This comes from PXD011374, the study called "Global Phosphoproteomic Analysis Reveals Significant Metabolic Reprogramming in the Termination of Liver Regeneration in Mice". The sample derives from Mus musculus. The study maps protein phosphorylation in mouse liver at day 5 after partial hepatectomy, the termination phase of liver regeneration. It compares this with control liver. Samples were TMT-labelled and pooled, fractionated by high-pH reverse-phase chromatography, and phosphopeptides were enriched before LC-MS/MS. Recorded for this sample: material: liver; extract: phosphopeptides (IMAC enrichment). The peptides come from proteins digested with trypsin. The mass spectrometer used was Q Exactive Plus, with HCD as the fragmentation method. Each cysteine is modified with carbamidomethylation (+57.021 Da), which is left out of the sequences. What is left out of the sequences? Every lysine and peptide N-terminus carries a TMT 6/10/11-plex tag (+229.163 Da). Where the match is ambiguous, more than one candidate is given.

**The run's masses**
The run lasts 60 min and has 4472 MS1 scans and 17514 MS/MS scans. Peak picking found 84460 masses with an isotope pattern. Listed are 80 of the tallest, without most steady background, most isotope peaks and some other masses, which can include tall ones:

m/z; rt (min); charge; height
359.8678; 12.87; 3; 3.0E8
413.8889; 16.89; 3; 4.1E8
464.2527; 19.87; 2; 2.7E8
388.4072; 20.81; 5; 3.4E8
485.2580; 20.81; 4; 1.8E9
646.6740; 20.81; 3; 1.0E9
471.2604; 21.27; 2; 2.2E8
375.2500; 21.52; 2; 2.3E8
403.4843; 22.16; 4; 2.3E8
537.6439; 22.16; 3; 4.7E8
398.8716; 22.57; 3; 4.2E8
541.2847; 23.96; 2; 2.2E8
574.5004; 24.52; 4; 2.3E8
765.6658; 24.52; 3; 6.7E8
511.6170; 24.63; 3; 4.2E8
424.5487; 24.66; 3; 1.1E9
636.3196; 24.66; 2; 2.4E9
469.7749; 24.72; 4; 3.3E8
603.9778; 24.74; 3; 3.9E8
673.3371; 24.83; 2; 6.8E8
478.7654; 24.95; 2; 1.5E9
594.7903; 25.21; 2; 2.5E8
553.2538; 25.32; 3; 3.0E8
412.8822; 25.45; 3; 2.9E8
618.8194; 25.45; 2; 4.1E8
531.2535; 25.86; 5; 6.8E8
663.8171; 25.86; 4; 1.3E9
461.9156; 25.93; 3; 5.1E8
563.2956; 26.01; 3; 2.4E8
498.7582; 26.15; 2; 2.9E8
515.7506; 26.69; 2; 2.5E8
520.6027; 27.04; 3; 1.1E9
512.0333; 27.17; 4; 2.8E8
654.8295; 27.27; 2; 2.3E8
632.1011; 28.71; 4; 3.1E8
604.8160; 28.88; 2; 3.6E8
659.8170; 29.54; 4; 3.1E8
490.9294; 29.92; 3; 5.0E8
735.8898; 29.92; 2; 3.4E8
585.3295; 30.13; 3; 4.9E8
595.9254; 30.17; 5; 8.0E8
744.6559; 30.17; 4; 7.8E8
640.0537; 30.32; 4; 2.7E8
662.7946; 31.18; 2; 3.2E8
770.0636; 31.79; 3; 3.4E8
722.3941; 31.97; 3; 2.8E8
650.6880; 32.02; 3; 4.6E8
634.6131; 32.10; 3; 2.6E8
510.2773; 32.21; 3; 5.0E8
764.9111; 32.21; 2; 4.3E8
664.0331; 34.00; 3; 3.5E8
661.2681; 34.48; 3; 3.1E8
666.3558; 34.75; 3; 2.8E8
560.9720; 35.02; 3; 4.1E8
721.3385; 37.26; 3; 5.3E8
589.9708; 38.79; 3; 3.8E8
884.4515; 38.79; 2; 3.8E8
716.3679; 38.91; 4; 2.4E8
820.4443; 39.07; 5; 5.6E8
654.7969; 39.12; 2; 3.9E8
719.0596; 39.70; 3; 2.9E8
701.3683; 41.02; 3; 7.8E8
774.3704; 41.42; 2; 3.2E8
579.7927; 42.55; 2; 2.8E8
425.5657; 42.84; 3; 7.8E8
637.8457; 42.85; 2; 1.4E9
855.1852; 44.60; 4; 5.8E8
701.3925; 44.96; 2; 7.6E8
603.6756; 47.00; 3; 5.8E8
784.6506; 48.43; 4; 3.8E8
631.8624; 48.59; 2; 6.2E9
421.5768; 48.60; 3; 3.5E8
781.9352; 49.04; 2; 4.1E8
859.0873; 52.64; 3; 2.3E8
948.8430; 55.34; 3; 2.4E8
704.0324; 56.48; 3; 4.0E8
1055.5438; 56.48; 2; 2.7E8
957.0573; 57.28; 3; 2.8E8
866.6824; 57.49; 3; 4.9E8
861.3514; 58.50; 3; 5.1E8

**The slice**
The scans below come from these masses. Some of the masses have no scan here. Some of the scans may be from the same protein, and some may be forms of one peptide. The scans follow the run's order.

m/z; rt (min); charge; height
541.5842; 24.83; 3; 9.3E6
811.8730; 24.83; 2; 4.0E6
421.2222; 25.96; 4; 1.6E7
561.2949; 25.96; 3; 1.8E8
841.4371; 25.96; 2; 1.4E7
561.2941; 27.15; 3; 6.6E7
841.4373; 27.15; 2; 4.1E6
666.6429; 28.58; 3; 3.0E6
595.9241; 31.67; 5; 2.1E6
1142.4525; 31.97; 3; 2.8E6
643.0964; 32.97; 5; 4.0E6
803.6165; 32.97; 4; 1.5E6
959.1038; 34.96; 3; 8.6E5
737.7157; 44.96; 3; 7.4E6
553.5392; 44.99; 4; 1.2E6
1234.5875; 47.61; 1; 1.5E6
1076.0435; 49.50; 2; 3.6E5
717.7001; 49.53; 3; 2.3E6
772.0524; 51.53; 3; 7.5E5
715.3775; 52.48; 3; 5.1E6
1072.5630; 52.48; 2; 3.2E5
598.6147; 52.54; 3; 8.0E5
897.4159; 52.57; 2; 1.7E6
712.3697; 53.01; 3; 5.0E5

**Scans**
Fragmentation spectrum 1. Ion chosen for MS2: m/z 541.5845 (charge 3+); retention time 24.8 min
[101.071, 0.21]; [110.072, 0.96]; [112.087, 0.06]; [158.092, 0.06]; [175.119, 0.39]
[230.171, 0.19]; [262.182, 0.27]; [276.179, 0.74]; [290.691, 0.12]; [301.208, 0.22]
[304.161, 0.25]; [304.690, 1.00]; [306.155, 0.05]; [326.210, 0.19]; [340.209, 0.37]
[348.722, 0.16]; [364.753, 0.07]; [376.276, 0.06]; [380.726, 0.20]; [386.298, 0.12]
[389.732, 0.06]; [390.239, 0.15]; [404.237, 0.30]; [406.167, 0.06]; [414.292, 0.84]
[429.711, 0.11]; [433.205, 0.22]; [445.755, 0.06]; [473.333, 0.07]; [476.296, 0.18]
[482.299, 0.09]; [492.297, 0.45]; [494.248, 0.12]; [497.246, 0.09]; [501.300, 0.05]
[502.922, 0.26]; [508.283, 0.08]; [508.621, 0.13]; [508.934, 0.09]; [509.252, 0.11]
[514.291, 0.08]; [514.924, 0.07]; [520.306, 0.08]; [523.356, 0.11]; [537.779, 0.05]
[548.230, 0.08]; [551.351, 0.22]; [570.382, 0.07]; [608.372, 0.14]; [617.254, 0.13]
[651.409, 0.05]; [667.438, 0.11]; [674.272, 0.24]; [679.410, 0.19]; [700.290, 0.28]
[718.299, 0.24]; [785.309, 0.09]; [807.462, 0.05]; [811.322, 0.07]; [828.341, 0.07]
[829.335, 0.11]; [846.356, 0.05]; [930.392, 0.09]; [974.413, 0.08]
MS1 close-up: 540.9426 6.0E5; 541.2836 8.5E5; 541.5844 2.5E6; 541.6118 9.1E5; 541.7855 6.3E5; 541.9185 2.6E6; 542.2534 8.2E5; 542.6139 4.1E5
Likeliest peptide: ALHGAQTS(+79.97)DEER
Assignment confidence: 0.90
Other candidates: ALHGAQT(+79.97)SDEER, probability 0.10
The site of the modification is ambiguous.
Source protein: SRA stem-loop-interacting RNA-binding protein, mitochondrial (Slirp, Q9D8T7)
Fragment assignments (first sequence): 101.07 Imm-Q, 110.07 Imm-H, 112.09 Imm-R-17, 158.09 y1-17, 175.12 y1, 230.17 whole tag, 276.18 b3^2, 301.21 b1, 304.16 y2, 304.69 b4^2, 340.21 b5^2, 386.30 a2, 404.24 b6^2, 414.29 b2, 433.21 y3, 445.76 b7-18^2, 523.36 a3, 548.23 y4, 551.35 b3, 608.37 b4, 617.25 y5-98, 679.41 b5, 718.30 y6-98, 807.46 b6, 846.36 y7-98, 974.41 y9-98

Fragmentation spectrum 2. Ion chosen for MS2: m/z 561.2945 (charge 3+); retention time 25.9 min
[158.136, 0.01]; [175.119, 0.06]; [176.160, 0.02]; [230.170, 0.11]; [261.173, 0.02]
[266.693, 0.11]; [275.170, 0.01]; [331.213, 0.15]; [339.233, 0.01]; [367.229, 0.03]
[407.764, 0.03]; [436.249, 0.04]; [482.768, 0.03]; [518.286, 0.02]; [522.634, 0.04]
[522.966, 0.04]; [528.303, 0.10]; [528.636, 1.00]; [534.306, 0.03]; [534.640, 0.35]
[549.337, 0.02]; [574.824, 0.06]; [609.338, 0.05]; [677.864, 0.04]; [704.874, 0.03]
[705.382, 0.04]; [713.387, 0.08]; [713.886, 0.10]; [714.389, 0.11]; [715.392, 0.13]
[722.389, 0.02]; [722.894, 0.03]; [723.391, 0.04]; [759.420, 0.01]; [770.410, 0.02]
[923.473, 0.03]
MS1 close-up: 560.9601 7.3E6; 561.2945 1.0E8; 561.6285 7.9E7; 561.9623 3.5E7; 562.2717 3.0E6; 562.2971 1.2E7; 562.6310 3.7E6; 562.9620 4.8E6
Likeliest peptide: HS(+79.97)LASTDEKR
Assignment confidence: 0.99
Source protein: Prolow-density lipoprotein receptor-related protein 1 (Lrp1, Q91ZX7)
Fragment assignments: 175.12 y1, 230.17 whole tag, 266.69 y2^2, 275.17 b3-98^2, 331.21 y3^2, 339.23 a1, 367.23 b1, 436.25 b2-98, 482.77 y6^2, 518.29 y7^2, 528.64 parent-98^3, 549.34 b3-98, 574.82 y8^2, 609.34 y9-98^2, 759.42 y4-17, 923.47 b7-98

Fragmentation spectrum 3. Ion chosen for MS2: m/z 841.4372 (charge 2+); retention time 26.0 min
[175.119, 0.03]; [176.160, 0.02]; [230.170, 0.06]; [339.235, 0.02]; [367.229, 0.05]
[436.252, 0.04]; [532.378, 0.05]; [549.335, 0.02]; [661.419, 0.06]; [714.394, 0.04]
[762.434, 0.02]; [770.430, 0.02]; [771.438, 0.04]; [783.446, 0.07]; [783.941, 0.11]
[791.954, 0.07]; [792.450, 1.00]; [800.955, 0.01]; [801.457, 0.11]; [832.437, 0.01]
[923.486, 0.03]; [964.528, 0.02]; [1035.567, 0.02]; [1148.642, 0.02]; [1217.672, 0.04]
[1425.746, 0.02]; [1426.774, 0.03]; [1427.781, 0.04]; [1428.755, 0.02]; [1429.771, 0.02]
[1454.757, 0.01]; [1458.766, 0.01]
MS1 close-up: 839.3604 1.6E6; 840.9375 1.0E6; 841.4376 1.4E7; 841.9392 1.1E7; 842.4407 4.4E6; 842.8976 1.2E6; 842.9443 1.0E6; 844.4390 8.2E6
Likeliest peptide: HS(+79.97)LASTDEKR
Assignment confidence: 0.99
Source protein: Prolow-density lipoprotein receptor-related protein 1 (Lrp1, Q91ZX7)
Fragment assignments: 175.12 y1, 230.17 whole tag, 339.24 a1, 367.23 b1, 436.25 b2-98, 532.38 y2, 549.34 b3-98, 661.42 y3, 792.45 parent-98^2, 832.44 parent-18^2, 923.49 b7-98, 964.53 y6, 1035.57 y7, 1148.64 y8, 1217.67 y9-98

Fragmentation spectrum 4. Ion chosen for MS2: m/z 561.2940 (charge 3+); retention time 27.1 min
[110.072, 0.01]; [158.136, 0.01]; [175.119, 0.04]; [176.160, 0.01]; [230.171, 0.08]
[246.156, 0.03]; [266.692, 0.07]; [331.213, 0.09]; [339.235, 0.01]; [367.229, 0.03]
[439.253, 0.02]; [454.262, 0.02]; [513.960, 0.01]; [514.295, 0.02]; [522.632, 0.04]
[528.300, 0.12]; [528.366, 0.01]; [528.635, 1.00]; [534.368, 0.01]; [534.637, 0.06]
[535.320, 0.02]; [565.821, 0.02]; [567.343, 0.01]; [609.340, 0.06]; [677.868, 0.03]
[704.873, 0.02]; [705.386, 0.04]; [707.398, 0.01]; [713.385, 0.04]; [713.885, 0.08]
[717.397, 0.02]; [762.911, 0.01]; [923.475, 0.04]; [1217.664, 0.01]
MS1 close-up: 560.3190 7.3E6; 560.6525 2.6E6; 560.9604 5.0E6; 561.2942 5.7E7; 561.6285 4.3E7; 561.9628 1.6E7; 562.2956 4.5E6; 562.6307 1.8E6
Same precursor as scan 2. A modification may sit on another residue here, which would move the fragments between the two sites. Recurring here: scan 2's b1, y1, y2^2 and y3^2.
Likeliest peptide: HSLAS(+79.97)TDEKR
Assignment confidence: 0.95
Other candidates: HSLAST(+79.97)DEKR, probability 0.05
The site of the modification is ambiguous.
Source protein: Prolow-density lipoprotein receptor-related protein 1 (Lrp1, Q91ZX7)
Fragment assignments (first sequence): 110.07 Imm-H, 175.12 y1, 230.17 whole tag, 266.69 y2^2, 331.21 y3^2, 339.24 a1, 367.23 b1, 439.25 y5^2, 454.26 b2, 528.64 parent-98^3, 565.82 y8-98^2, 567.34 b3, 609.34 y9-98^2, 707.40 b5-98, 923.48 b7-98, 1217.66 y9-98

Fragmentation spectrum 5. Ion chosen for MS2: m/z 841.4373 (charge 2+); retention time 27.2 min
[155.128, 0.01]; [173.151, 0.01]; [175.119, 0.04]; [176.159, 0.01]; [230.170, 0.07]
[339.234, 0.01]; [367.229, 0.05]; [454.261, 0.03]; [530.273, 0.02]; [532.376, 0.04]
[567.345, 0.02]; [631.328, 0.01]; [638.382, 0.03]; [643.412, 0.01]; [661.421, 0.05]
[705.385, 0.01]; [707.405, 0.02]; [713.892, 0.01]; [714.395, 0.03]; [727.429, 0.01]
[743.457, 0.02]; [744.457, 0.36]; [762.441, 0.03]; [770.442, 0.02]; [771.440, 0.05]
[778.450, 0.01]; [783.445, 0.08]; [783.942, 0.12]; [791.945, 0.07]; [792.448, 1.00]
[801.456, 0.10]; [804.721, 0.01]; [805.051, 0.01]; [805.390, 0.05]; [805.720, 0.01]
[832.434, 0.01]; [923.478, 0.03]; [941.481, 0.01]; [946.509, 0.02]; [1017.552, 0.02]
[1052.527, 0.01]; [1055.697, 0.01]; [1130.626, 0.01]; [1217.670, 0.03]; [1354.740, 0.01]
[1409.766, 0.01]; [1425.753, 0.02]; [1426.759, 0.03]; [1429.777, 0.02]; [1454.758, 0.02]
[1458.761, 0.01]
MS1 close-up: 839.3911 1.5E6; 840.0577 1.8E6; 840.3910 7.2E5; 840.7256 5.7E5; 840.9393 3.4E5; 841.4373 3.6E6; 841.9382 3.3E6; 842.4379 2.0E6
The same neutral mass as scan 4, at another charge and at about the same time. Recurring here: that scan's b1, b2, b3 and y1.
Likeliest peptide: HSLAS(+79.97)TDEKR
Assignment confidence: 0.85
Other candidates: HSLAST(+79.97)DEKR, probability 0.10
The site of the modification is ambiguous.
Source protein: Prolow-density lipoprotein receptor-related protein 1 (Lrp1, Q91ZX7)
Fragment assignments (first sequence): 175.12 y1, 230.17 whole tag, 339.23 a1, 367.23 b1, 454.26 b2, 532.38 y2, 567.35 b3, 638.38 b4, 643.41 y3-18, 661.42 y3, 707.41 b5-98, 792.45 parent-98^2, 832.43 parent-18^2, 923.48 b7-98, 946.51 y6-98, 1017.55 y7-98, 1052.53 b8-98, 1130.63 y8-98, 1217.67 y9-98, 1409.77 b9-98

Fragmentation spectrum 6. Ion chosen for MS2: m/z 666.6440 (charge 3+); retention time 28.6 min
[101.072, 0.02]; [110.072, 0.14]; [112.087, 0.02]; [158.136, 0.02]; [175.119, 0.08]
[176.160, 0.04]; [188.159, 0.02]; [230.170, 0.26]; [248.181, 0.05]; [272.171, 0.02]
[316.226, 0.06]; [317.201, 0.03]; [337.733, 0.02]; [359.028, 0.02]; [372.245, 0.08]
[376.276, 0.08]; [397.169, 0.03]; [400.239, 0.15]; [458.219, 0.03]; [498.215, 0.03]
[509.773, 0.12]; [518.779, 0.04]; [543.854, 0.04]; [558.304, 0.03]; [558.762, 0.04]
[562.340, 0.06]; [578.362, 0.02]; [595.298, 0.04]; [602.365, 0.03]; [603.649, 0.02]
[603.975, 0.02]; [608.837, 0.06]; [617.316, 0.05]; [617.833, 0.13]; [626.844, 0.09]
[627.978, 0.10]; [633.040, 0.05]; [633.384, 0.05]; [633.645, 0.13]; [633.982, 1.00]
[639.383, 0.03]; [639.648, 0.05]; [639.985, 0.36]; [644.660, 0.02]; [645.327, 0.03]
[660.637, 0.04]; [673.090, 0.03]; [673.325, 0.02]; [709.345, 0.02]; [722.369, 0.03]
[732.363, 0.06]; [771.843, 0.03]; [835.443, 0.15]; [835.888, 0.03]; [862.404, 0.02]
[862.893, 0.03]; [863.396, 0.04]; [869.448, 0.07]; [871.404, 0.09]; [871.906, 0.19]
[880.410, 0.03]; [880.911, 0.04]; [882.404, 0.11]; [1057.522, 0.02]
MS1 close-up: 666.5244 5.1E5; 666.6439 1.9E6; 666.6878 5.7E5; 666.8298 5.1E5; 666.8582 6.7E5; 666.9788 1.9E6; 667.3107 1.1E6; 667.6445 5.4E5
Likeliest peptide: SKS(+79.97)CDCCGEK
Assignment confidence: 0.90
Other candidates: S(+79.97)KSCDCCGEK, probability 0.05
The site of the modification is ambiguous.
Source protein: Telomere-associated protein RIF1 (Rif1, Q6PR54)
Fragment assignments (first sequence): 230.17 whole tag, 317.20 b1, 337.73 b2^2, 372.25 b3-98^2, 376.28 y1, 509.77 b5-98^2, 558.76 b5^2, 562.34 y3, 633.98 parent-98^3, 660.64 parent-18^3, 722.37 y4, 882.40 y5

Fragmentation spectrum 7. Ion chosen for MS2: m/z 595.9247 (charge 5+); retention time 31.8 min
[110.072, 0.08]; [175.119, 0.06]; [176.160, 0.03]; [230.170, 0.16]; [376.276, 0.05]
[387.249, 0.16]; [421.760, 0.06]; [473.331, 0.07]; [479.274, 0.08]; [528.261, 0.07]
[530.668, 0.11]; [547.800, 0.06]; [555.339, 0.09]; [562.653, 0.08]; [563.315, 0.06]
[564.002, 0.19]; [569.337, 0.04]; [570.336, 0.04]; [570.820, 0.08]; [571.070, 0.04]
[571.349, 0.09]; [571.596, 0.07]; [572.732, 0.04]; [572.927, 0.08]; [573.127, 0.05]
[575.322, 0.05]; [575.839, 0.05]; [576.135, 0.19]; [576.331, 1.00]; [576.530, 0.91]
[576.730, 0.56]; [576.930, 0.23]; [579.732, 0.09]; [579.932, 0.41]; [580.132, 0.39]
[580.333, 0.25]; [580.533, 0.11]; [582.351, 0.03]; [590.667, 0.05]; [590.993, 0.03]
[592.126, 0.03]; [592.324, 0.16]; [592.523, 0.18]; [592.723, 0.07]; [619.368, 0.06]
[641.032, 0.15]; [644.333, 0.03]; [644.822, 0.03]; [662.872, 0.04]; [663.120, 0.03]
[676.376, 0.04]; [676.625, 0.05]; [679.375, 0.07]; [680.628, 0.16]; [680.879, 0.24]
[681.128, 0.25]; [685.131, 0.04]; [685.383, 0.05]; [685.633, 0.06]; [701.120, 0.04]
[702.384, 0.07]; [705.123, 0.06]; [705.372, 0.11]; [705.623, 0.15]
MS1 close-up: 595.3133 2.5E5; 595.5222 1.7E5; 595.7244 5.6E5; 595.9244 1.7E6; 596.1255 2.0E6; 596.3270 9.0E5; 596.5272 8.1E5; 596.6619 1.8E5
Likeliest peptide: KADS(+79.97)DSEDKGEESKPK
Assignment confidence: 0.90
Source protein: Chromobox protein homolog 1 (Cbx1, P83917)
Fragment assignments: 230.17 whole tag, 376.28 y1, 387.25 b3^2, 421.76 b4-98^2, 473.33 y2, 479.27 b5-98^2, 528.26 b5^2, 530.67 y8^3, 576.33 parent-98^5, 576.53 parent-98^5 isotope, 576.73 parent-98^5 2nd isotope, 576.93 parent-98^5 3rd isotope, 592.32 parent-18^5, 592.52 parent-17^5, 592.72 parent-17^5 isotope, 641.03 y11^3, 644.82 b8-98^2, 679.38 y12^3

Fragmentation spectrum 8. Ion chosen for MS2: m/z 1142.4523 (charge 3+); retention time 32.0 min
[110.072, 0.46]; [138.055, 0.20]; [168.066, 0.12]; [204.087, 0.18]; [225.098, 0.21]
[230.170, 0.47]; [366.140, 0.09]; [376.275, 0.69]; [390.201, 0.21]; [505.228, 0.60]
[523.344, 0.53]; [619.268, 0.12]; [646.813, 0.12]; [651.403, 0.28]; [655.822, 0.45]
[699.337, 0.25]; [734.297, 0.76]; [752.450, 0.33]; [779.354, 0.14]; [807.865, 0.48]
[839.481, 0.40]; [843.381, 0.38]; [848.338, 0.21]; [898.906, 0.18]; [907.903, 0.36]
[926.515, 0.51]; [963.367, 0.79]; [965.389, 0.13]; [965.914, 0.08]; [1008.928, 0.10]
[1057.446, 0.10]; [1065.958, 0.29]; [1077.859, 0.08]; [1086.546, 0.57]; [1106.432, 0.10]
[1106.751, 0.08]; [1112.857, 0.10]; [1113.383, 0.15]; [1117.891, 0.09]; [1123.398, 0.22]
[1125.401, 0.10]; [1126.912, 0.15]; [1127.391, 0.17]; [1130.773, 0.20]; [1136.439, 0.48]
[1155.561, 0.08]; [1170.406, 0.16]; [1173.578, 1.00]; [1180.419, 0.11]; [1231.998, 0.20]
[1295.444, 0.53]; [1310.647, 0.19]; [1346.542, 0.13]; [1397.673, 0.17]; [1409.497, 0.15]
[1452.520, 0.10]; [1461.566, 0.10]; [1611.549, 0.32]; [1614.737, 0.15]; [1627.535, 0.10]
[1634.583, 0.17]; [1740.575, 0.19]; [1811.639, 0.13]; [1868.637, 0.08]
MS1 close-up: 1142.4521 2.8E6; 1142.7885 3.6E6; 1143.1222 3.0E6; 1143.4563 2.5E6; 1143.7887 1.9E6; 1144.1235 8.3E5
Likeliest peptide: CDNDNDCGDNSDEAGCSHSCSSTQFK
Assignment confidence: 0.99
Source protein: Prolow-density lipoprotein receptor-related protein 1 (Lrp1, Q91ZX7)
Fragment assignments: 110.07 Imm-H, 225.10 int SH, 230.17 whole tag, 376.28 y1, 390.20 b1, 505.23 b2, 523.34 y2, 619.27 b3, 646.81 y9-18^2, 651.40 y3, 655.82 y9^2, 699.34 y10^2, 734.30 b4, 752.45 y4, 779.35 y11^2, 807.87 y12^2, 839.48 y5, 843.38 y13^2, 848.34 b5, 898.91 y14-18^2, 907.90 y14^2, 926.52 y6, 963.37 b6, 1008.93 y16^2, 1057.45 y17-17^2, 1065.96 y17^2, 1086.55 y7, 1117.89 b18-18^2, 1123.40 b7, 1136.44 parent-18^3, 1155.56 y8-18, 1170.41 b19^2, 1173.58 y8, 1180.42 b8, 1232.00 y20^2, 1295.44 b9, 1310.65 y9, 1397.67 y10, 1409.50 b10, 1611.55 b12, 1811.64 b14, 1868.64 b15

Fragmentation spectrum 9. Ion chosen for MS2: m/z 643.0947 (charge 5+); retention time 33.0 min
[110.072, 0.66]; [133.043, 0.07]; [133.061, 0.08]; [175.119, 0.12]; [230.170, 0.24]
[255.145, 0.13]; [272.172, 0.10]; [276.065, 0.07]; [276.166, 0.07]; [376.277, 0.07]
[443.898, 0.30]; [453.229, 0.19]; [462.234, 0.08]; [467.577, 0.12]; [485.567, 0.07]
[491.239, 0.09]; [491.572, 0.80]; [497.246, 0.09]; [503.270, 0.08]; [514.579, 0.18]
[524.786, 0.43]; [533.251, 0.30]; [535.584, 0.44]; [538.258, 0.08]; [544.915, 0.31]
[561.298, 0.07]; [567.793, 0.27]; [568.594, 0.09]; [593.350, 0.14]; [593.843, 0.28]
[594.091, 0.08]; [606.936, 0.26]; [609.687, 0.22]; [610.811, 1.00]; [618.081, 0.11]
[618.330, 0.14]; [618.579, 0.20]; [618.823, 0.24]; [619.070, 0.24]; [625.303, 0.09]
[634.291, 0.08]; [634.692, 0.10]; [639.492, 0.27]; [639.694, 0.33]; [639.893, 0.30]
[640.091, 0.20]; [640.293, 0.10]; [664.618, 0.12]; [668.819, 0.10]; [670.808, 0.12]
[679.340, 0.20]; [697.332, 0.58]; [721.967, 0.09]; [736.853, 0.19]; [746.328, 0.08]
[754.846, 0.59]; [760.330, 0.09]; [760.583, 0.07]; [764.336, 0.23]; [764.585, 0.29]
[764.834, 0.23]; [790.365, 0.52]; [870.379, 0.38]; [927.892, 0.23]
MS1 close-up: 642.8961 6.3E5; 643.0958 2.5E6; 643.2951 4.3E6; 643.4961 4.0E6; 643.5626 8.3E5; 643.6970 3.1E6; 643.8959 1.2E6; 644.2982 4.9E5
Likeliest peptide: WKCDGDHDCADGSDEKDCTPR
Assignment confidence: 0.99
Source protein: Prolow-density lipoprotein receptor-related protein 1 (Lrp1, Q91ZX7)
Fragment assignments: 110.07 Imm-H, 133.04 Imm-C(cam), 175.12 y1, 230.17 whole tag, 255.15 y2-17, 272.17 y2, 276.07 int CD, 453.23 b7^3, 491.57 b8^3, 503.27 y6^2, 524.79 b4^2, 533.25 y4, 544.92 b9^3, 567.79 y7^2, 568.59 b10^3, 606.94 b11^3, 610.81 b6^2, 625.30 y8^2, 639.49 parent-18^5, 639.69 parent-17^5, 639.89 parent-17^5 isotope, 640.09 parent-17^5 2nd isotope, 640.29 parent-17^5 3rd isotope, 664.62 y15^3, 668.82 y9^2, 679.34 b7^2, 697.33 y10^2, 721.97 y17^3, 736.85 b8^2, 746.33 y11-17^2, 754.85 y11^2, 790.37 y12^2, 870.38 y13^2, 927.89 y14^2

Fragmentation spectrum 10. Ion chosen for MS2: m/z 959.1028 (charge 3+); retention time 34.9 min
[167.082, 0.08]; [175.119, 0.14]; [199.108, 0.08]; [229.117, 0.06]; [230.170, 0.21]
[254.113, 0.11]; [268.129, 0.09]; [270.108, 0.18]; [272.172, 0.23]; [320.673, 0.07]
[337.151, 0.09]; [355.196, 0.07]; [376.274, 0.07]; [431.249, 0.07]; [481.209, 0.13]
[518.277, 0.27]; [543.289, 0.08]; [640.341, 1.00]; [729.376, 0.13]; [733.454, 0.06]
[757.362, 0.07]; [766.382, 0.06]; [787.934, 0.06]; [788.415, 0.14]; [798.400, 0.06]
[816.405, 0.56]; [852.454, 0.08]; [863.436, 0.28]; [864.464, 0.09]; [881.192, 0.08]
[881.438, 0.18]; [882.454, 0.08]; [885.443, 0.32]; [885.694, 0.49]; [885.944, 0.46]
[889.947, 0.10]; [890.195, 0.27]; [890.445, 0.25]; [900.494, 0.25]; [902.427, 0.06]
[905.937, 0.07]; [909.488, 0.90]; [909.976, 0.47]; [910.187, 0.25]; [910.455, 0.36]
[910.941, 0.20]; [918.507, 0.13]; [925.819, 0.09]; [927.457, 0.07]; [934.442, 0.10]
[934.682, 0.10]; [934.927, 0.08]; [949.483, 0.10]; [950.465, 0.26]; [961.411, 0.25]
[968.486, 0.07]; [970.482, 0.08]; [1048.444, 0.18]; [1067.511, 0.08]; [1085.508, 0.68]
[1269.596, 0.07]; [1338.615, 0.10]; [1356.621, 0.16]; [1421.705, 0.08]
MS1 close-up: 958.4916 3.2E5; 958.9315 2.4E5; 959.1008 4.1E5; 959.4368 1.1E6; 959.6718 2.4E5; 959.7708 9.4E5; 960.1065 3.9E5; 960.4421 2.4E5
Likeliest peptide: NSSPGGSPGDPSSPTSSVSPGS(+79.97)PPSSPR
Assignment confidence: 0.98
Source protein: Ral guanine nucleotide dissociation stimulator-like 3 (Rgl3, Q3UYI5)
Fragment assignments: 175.12 y1, 199.11 int PT, 230.17 whole tag, 270.11 int PGD, 272.17 y2, 320.67 y6^2, 431.25 b2, 481.21 y9^2, 518.28 b3, 543.29 y5, 640.34 y6, 729.38 b6, 766.38 y8-98, 788.42 a7, 798.40 b7-18, 816.41 b7, 863.44 y9-98, 950.47 y10-98, 961.41 y9, 970.48 b9, 1048.44 y10, 1067.51 b10-18, 1085.51 b10, 1269.60 b12, 1338.62 b13-18, 1356.62 b13, 1421.71 y15-98

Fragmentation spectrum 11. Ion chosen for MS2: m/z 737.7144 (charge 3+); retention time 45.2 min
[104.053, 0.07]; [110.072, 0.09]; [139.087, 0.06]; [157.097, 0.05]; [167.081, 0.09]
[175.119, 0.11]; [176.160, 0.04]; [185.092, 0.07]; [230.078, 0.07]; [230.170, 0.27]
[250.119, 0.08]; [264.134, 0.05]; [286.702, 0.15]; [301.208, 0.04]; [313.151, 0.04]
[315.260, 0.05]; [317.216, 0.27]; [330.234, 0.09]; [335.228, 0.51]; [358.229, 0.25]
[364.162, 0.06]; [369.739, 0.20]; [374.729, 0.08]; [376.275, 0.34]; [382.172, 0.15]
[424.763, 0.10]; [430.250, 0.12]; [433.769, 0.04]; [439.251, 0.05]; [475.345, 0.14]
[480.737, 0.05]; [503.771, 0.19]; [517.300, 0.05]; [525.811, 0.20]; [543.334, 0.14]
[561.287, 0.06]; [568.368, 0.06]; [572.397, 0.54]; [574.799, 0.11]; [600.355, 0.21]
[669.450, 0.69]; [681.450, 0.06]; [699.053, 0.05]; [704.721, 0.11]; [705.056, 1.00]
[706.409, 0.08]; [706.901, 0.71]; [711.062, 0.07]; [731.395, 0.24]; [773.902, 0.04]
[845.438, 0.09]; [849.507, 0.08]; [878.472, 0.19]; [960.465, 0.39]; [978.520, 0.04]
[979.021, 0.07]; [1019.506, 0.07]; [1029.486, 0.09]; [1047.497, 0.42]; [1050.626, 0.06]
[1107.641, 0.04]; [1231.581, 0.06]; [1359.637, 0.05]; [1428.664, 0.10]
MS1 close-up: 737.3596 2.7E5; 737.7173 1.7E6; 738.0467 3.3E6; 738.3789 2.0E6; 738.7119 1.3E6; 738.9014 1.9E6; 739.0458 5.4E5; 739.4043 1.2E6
Likeliest peptide: QPLLLS(+79.97)EDEEDTKR
Assignment confidence: 0.99
Source protein: Eukaryotic translation initiation factor 3 subunit C (Eif3c, Q8R1B4)
Fragment assignments: 175.12 y1, 230.17 whole tag, 317.22 y3^2, 330.23 a1, 358.23 b1, 374.73 y4^2, 430.25 y5-18^2, 439.25 y5^2, 503.77 y6^2, 561.29 y7^2, 568.37 b3, 681.45 b4, 705.06 parent-98^3, 878.47 y13-98^2

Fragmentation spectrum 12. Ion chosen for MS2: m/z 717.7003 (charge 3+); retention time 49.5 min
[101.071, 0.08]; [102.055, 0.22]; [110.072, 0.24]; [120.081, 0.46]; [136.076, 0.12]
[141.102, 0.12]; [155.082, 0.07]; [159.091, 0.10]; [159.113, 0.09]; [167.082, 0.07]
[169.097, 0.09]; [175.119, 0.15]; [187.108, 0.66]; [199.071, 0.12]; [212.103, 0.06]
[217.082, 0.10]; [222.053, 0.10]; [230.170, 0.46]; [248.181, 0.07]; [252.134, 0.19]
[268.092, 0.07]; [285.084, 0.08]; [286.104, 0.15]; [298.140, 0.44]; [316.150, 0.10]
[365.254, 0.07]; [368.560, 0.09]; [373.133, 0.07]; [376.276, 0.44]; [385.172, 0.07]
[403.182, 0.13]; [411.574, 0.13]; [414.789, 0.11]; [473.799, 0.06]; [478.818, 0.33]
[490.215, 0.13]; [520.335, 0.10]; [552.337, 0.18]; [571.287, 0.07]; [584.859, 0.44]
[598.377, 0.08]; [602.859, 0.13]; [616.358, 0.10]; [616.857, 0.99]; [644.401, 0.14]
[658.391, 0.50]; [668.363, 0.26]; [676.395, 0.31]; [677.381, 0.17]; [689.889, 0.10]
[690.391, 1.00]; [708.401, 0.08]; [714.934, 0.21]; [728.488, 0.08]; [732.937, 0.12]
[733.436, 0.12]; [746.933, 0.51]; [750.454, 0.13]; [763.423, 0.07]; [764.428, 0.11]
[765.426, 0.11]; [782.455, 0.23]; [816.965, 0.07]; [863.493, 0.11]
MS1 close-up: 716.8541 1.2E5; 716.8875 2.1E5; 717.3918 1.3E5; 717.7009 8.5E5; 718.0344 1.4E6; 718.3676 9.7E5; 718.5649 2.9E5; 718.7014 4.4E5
Likeliest peptide: KAAVQM(+15.99)EFLASSES(+79.97)V
Assignment confidence: 0.95
Source protein: Solute carrier family 2, facilitated glucose transporter member 2 (Slc2a2, P14246)
Fragment assignments: 101.07 Imm-Q, 102.06 Imm-E, 120.08 Imm-F, 187.11 y2-98, 199.07 int SE-18, 217.08 int SE, 230.17 whole tag, 285.08 y2, 316.15 y3-98, 365.25 b3^2, 403.18 y4-98, 414.79 b4^2, 478.82 b5^2, 490.22 y5-98, 552.34 b6^2, 616.86 b7^2, 690.39 b8^2, 746.93 b9^2, 782.46 b10^2, 816.97 b11-18^2

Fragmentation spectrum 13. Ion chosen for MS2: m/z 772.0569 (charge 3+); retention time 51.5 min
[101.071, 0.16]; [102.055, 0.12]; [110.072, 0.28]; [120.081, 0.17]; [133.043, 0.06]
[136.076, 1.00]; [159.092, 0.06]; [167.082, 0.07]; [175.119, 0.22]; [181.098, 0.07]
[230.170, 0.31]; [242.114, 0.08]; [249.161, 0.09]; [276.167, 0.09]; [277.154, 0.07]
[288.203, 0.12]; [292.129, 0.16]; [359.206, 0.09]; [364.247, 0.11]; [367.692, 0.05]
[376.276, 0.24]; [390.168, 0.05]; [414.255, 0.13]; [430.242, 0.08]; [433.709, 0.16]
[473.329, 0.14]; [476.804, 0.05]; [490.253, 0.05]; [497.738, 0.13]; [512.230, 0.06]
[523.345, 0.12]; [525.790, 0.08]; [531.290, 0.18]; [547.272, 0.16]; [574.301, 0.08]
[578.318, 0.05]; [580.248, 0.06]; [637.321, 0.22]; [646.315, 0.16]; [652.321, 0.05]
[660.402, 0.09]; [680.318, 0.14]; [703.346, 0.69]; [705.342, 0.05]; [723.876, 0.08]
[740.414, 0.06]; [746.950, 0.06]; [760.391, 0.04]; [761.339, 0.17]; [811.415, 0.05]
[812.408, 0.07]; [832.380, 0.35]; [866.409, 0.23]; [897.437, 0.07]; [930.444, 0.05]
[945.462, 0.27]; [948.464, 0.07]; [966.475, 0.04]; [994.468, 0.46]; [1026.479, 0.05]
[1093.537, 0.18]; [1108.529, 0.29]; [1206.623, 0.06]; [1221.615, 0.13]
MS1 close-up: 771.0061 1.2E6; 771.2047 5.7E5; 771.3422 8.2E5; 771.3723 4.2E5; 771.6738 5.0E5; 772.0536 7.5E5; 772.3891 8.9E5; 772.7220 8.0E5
Likeliest peptide: AEGSEYQVLYIADDNEIR
Assignment confidence: 0.90
Source protein: Prolow-density lipoprotein receptor-related protein 1 (Lrp1, Q91ZX7)
Fragment assignments: 101.07 Imm-Q, 102.06 Imm-E, 136.08 Imm-Y, 175.12 y1, 230.17 whole tag, 249.16 int LY-28, 277.15 int LY, 288.20 y2, 292.13 int YQ, 531.29 y4, 574.30 b4, 646.32 y5, 703.35 b5, 761.34 y6, 832.38 y7, 866.41 b6, 945.46 y8, 966.48 a7, 994.47 b7, 1093.54 b8, 1108.53 y9, 1206.62 b9, 1221.62 y10

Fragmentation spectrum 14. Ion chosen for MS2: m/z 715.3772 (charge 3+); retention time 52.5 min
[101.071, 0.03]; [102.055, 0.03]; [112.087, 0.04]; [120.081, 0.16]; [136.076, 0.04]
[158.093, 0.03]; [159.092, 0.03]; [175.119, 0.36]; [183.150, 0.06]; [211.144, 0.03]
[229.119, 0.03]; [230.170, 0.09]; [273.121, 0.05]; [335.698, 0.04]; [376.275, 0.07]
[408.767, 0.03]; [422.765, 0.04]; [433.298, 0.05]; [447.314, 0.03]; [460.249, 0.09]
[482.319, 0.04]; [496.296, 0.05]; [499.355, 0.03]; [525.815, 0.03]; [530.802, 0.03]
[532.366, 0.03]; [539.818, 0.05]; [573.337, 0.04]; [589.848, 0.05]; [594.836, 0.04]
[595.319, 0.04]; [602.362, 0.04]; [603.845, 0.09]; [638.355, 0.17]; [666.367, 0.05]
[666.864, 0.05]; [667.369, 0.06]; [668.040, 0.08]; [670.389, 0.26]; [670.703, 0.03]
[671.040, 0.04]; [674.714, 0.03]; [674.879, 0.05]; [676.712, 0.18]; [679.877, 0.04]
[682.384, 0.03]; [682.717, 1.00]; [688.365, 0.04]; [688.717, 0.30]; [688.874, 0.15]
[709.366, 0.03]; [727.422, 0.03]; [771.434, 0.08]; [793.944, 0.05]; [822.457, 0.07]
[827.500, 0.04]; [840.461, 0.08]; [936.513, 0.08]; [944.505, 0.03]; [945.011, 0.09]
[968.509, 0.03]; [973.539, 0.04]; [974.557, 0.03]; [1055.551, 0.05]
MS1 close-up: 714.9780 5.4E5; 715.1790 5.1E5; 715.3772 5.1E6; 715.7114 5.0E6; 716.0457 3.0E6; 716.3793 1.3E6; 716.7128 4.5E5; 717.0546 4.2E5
Likeliest peptide: LRPFTFSQS(+79.97)TPIGLDR
Assignment confidence: 0.98
Source protein: Spermatogenesis-associated protein 13 (Spata13, Q5DU57)
Fragment assignments: 101.07 Imm-Q, 112.09 Imm-R-17, 120.08 Imm-F, 158.09 y1-17, 175.12 y1, 183.15 int PI-28, 211.14 int PI, 229.12 int LD, 230.17 whole tag, 273.12 y2-17, 335.70 y6^2, 422.77 b5^2, 460.25 y4, 496.30 b6^2, 499.36 b2, 539.82 b7^2, 573.34 y5, 594.84 b8-18^2, 603.85 b8^2, 638.36 b9-98^2, 670.39 y6, 682.72 parent-98^3, 688.87 b10-98^2, 709.37 parent-18^3, 771.43 y7, 793.94 b12-98^2, 822.46 b13-98^2, 827.50 b5-17, 840.46 y8-98, 936.51 b15-98^2, 968.51 y9-98, 974.56 b6-17, 1055.55 y10-98

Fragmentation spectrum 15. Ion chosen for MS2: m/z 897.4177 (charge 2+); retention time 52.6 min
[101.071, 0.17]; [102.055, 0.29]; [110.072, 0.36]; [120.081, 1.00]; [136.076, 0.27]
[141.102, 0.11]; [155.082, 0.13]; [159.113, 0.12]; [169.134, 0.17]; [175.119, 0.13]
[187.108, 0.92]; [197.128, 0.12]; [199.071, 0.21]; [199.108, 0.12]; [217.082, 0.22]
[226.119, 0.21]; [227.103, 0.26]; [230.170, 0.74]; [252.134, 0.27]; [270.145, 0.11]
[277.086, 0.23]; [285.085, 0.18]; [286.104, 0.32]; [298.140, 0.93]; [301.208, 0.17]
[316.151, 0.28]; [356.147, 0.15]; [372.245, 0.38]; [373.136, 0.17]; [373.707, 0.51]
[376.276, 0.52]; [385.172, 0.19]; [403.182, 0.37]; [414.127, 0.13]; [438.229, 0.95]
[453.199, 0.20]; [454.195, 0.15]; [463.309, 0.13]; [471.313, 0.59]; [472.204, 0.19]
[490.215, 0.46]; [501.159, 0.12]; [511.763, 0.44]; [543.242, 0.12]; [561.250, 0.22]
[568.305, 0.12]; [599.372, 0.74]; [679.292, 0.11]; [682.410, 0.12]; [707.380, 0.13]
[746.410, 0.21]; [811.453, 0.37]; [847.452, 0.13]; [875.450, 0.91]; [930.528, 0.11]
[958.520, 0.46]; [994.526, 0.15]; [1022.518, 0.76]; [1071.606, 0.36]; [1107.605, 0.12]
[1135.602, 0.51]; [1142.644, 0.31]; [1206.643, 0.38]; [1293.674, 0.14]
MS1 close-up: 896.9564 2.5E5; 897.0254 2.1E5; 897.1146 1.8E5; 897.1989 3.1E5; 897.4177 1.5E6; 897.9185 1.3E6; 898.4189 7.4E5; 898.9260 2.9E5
Likeliest peptide: AAVQM(+15.99)EFLASSES(+79.97)V
Assignment confidence: 0.98
Source protein: Solute carrier family 2, facilitated glucose transporter member 2 (Slc2a2, P14246)
Fragment assignments: 101.07 Imm-Q, 102.06 Imm-E, 120.08 Imm-F, 187.11 y2-98, 199.07 int SE-18, 217.08 int SE, 230.17 whole tag, 277.09 int M(+15.99)E, 285.09 y2, 301.21 b1, 316.15 y3-98, 372.25 b2, 403.18 y4-98, 414.13 y3, 471.31 b3, 490.22 y5-98, 501.16 y4, 561.25 y6-98, 599.37 b4, 682.41 b5-64, 746.41 b5, 811.45 b6-64, 847.45 a6, 875.45 b6, 958.52 b7-64, 994.53 a7, 1022.52 b7, 1071.61 b8-64, 1107.61 a8, 1135.60 b8, 1142.64 b9-64, 1206.64 b9, 1293.67 b10

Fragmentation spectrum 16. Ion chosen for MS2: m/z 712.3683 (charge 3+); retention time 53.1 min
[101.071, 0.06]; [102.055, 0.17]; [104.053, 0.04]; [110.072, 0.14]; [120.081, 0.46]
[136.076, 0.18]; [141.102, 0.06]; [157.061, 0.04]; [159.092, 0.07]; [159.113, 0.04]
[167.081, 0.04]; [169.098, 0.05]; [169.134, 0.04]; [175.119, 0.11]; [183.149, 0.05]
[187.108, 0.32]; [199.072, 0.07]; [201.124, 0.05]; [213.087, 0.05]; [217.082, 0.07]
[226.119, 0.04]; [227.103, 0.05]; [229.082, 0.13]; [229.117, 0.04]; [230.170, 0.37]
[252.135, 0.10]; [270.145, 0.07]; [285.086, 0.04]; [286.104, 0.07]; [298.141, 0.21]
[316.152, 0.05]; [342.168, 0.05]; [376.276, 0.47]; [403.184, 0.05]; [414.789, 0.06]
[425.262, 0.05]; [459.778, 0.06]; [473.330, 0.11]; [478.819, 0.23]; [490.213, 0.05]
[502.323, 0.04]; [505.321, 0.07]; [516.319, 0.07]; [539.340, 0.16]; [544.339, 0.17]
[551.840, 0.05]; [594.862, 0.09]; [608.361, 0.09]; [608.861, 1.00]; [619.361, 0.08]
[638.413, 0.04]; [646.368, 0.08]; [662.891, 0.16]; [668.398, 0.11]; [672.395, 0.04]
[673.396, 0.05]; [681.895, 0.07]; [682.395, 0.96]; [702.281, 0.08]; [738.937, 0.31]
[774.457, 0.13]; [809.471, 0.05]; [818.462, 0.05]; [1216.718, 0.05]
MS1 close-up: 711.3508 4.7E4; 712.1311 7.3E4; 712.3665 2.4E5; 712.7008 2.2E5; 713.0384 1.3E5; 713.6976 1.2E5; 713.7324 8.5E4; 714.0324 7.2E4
Compared with scan 12, the neutral mass is about 16.00 Da lighter. The peaks in common include scan 12's b4^2, b5^2 and y2. Shifted by that mass, divided by the ion's charge: scan 12's b6^2 to 544.34, b7^2 to 608.86, b8^2 to 682.40, b9^2 to 738.94, b10^2 to 774.46.
Likeliest peptide: KAAVQMEFLASSES(+79.97)V
Assignment confidence: 0.75
Other candidates: KAAVQMEFLASS(+79.97)ESV, probability 0.15; KAAVQMEFLAS(+79.97)SESV, probability 0.05
The site of the modification is ambiguous.
Source protein: Solute carrier family 2, facilitated glucose transporter member 2 (Slc2a2, P14246)
Fragment assignments (first sequence): 101.07 Imm-Q, 102.06 Imm-E, 104.05 Imm-M, 120.08 Imm-F, 187.11 y2-98, 199.07 int SE-18, 217.08 int SE, 230.17 whole tag, 285.09 y2, 316.15 y3-98, 403.18 y4-98, 414.79 b4^2, 478.82 b5^2, 490.21 y5-98, 544.34 b6^2, 608.86 b7^2, 673.40 b8-18^2, 682.40 b8^2, 738.94 b9^2, 774.46 b10^2, 1216.72 b7

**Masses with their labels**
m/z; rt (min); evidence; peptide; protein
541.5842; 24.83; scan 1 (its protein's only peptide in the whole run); ALHGAQTS(+79.97)DEER (site uncertain); Slirp (rests on one peptide)
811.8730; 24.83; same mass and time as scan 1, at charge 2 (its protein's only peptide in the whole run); ALHGAQTS(+79.97)DEER (site uncertain); Slirp (rests on one peptide)
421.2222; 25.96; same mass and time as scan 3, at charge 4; HS(+79.97)LASTDEKR; Lrp1
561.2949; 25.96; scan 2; HS(+79.97)LASTDEKR; Lrp1
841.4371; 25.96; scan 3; HS(+79.97)LASTDEKR; Lrp1
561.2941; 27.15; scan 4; HSLAS(+79.97)TDEKR (site uncertain); Lrp1
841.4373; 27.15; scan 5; HSLAS(+79.97)TDEKR (site uncertain); Lrp1
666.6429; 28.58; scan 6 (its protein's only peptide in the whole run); SKS(+79.97)CDCCGEK (site uncertain); Rif1 (rests on one peptide)
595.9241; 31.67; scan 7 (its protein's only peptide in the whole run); KADS(+79.97)DSEDKGEESKPK; Cbx1 (rests on one peptide)
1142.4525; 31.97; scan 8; CDNDNDCGDNSDEAGCSHSCSSTQFK; Lrp1
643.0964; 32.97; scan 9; WKCDGDHDCADGSDEKDCTPR; Lrp1
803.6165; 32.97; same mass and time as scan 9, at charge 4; WKCDGDHDCADGSDEKDCTPR; Lrp1
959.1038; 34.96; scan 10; NSSPGGSPGDPSSPTSSVSPGS(+79.97)PPSSPR; Rgl3
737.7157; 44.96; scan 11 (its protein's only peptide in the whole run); QPLLLS(+79.97)EDEEDTKR; Eif3c (rests on one peptide)
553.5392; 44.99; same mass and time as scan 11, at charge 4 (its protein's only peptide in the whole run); QPLLLS(+79.97)EDEEDTKR; Eif3c (rests on one peptide)
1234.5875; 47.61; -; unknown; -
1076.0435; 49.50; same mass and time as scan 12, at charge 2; KAAVQM(+15.99)EFLASSES(+79.97)V; Slc2a2
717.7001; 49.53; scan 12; KAAVQM(+15.99)EFLASSES(+79.97)V; Slc2a2
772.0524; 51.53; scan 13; AEGSEYQVLYIADDNEIR; Lrp1
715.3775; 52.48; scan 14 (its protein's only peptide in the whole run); LRPFTFSQS(+79.97)TPIGLDR; Spata13 (rests on one peptide)
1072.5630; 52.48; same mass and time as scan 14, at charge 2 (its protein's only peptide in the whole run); LRPFTFSQS(+79.97)TPIGLDR; Spata13 (rests on one peptide)
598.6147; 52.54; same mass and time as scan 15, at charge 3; AAVQM(+15.99)EFLASSES(+79.97)V; Slc2a2
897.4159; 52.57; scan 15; AAVQM(+15.99)EFLASSES(+79.97)V; Slc2a2
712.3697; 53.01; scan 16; KAAVQMEFLASSES(+79.97)V (site uncertain); Slc2a2

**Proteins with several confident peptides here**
- Scans 2, 3, 4, 5, 8, 9 and 13: 4 peptides of Prolow-density lipoprotein receptor-related protein 1 (Lrp1, Q91ZX7). These scans cover residues 997-1022, 3593-3613, 3863-3880 and 4520-4529 of its 4545 residues.
- Scans 12, 15 and 16: 2 peptides of Solute carrier family 2, facilitated glucose transporter member 2 (Slc2a2, P14246). These scans cover residues 509-523 of its 523 residues.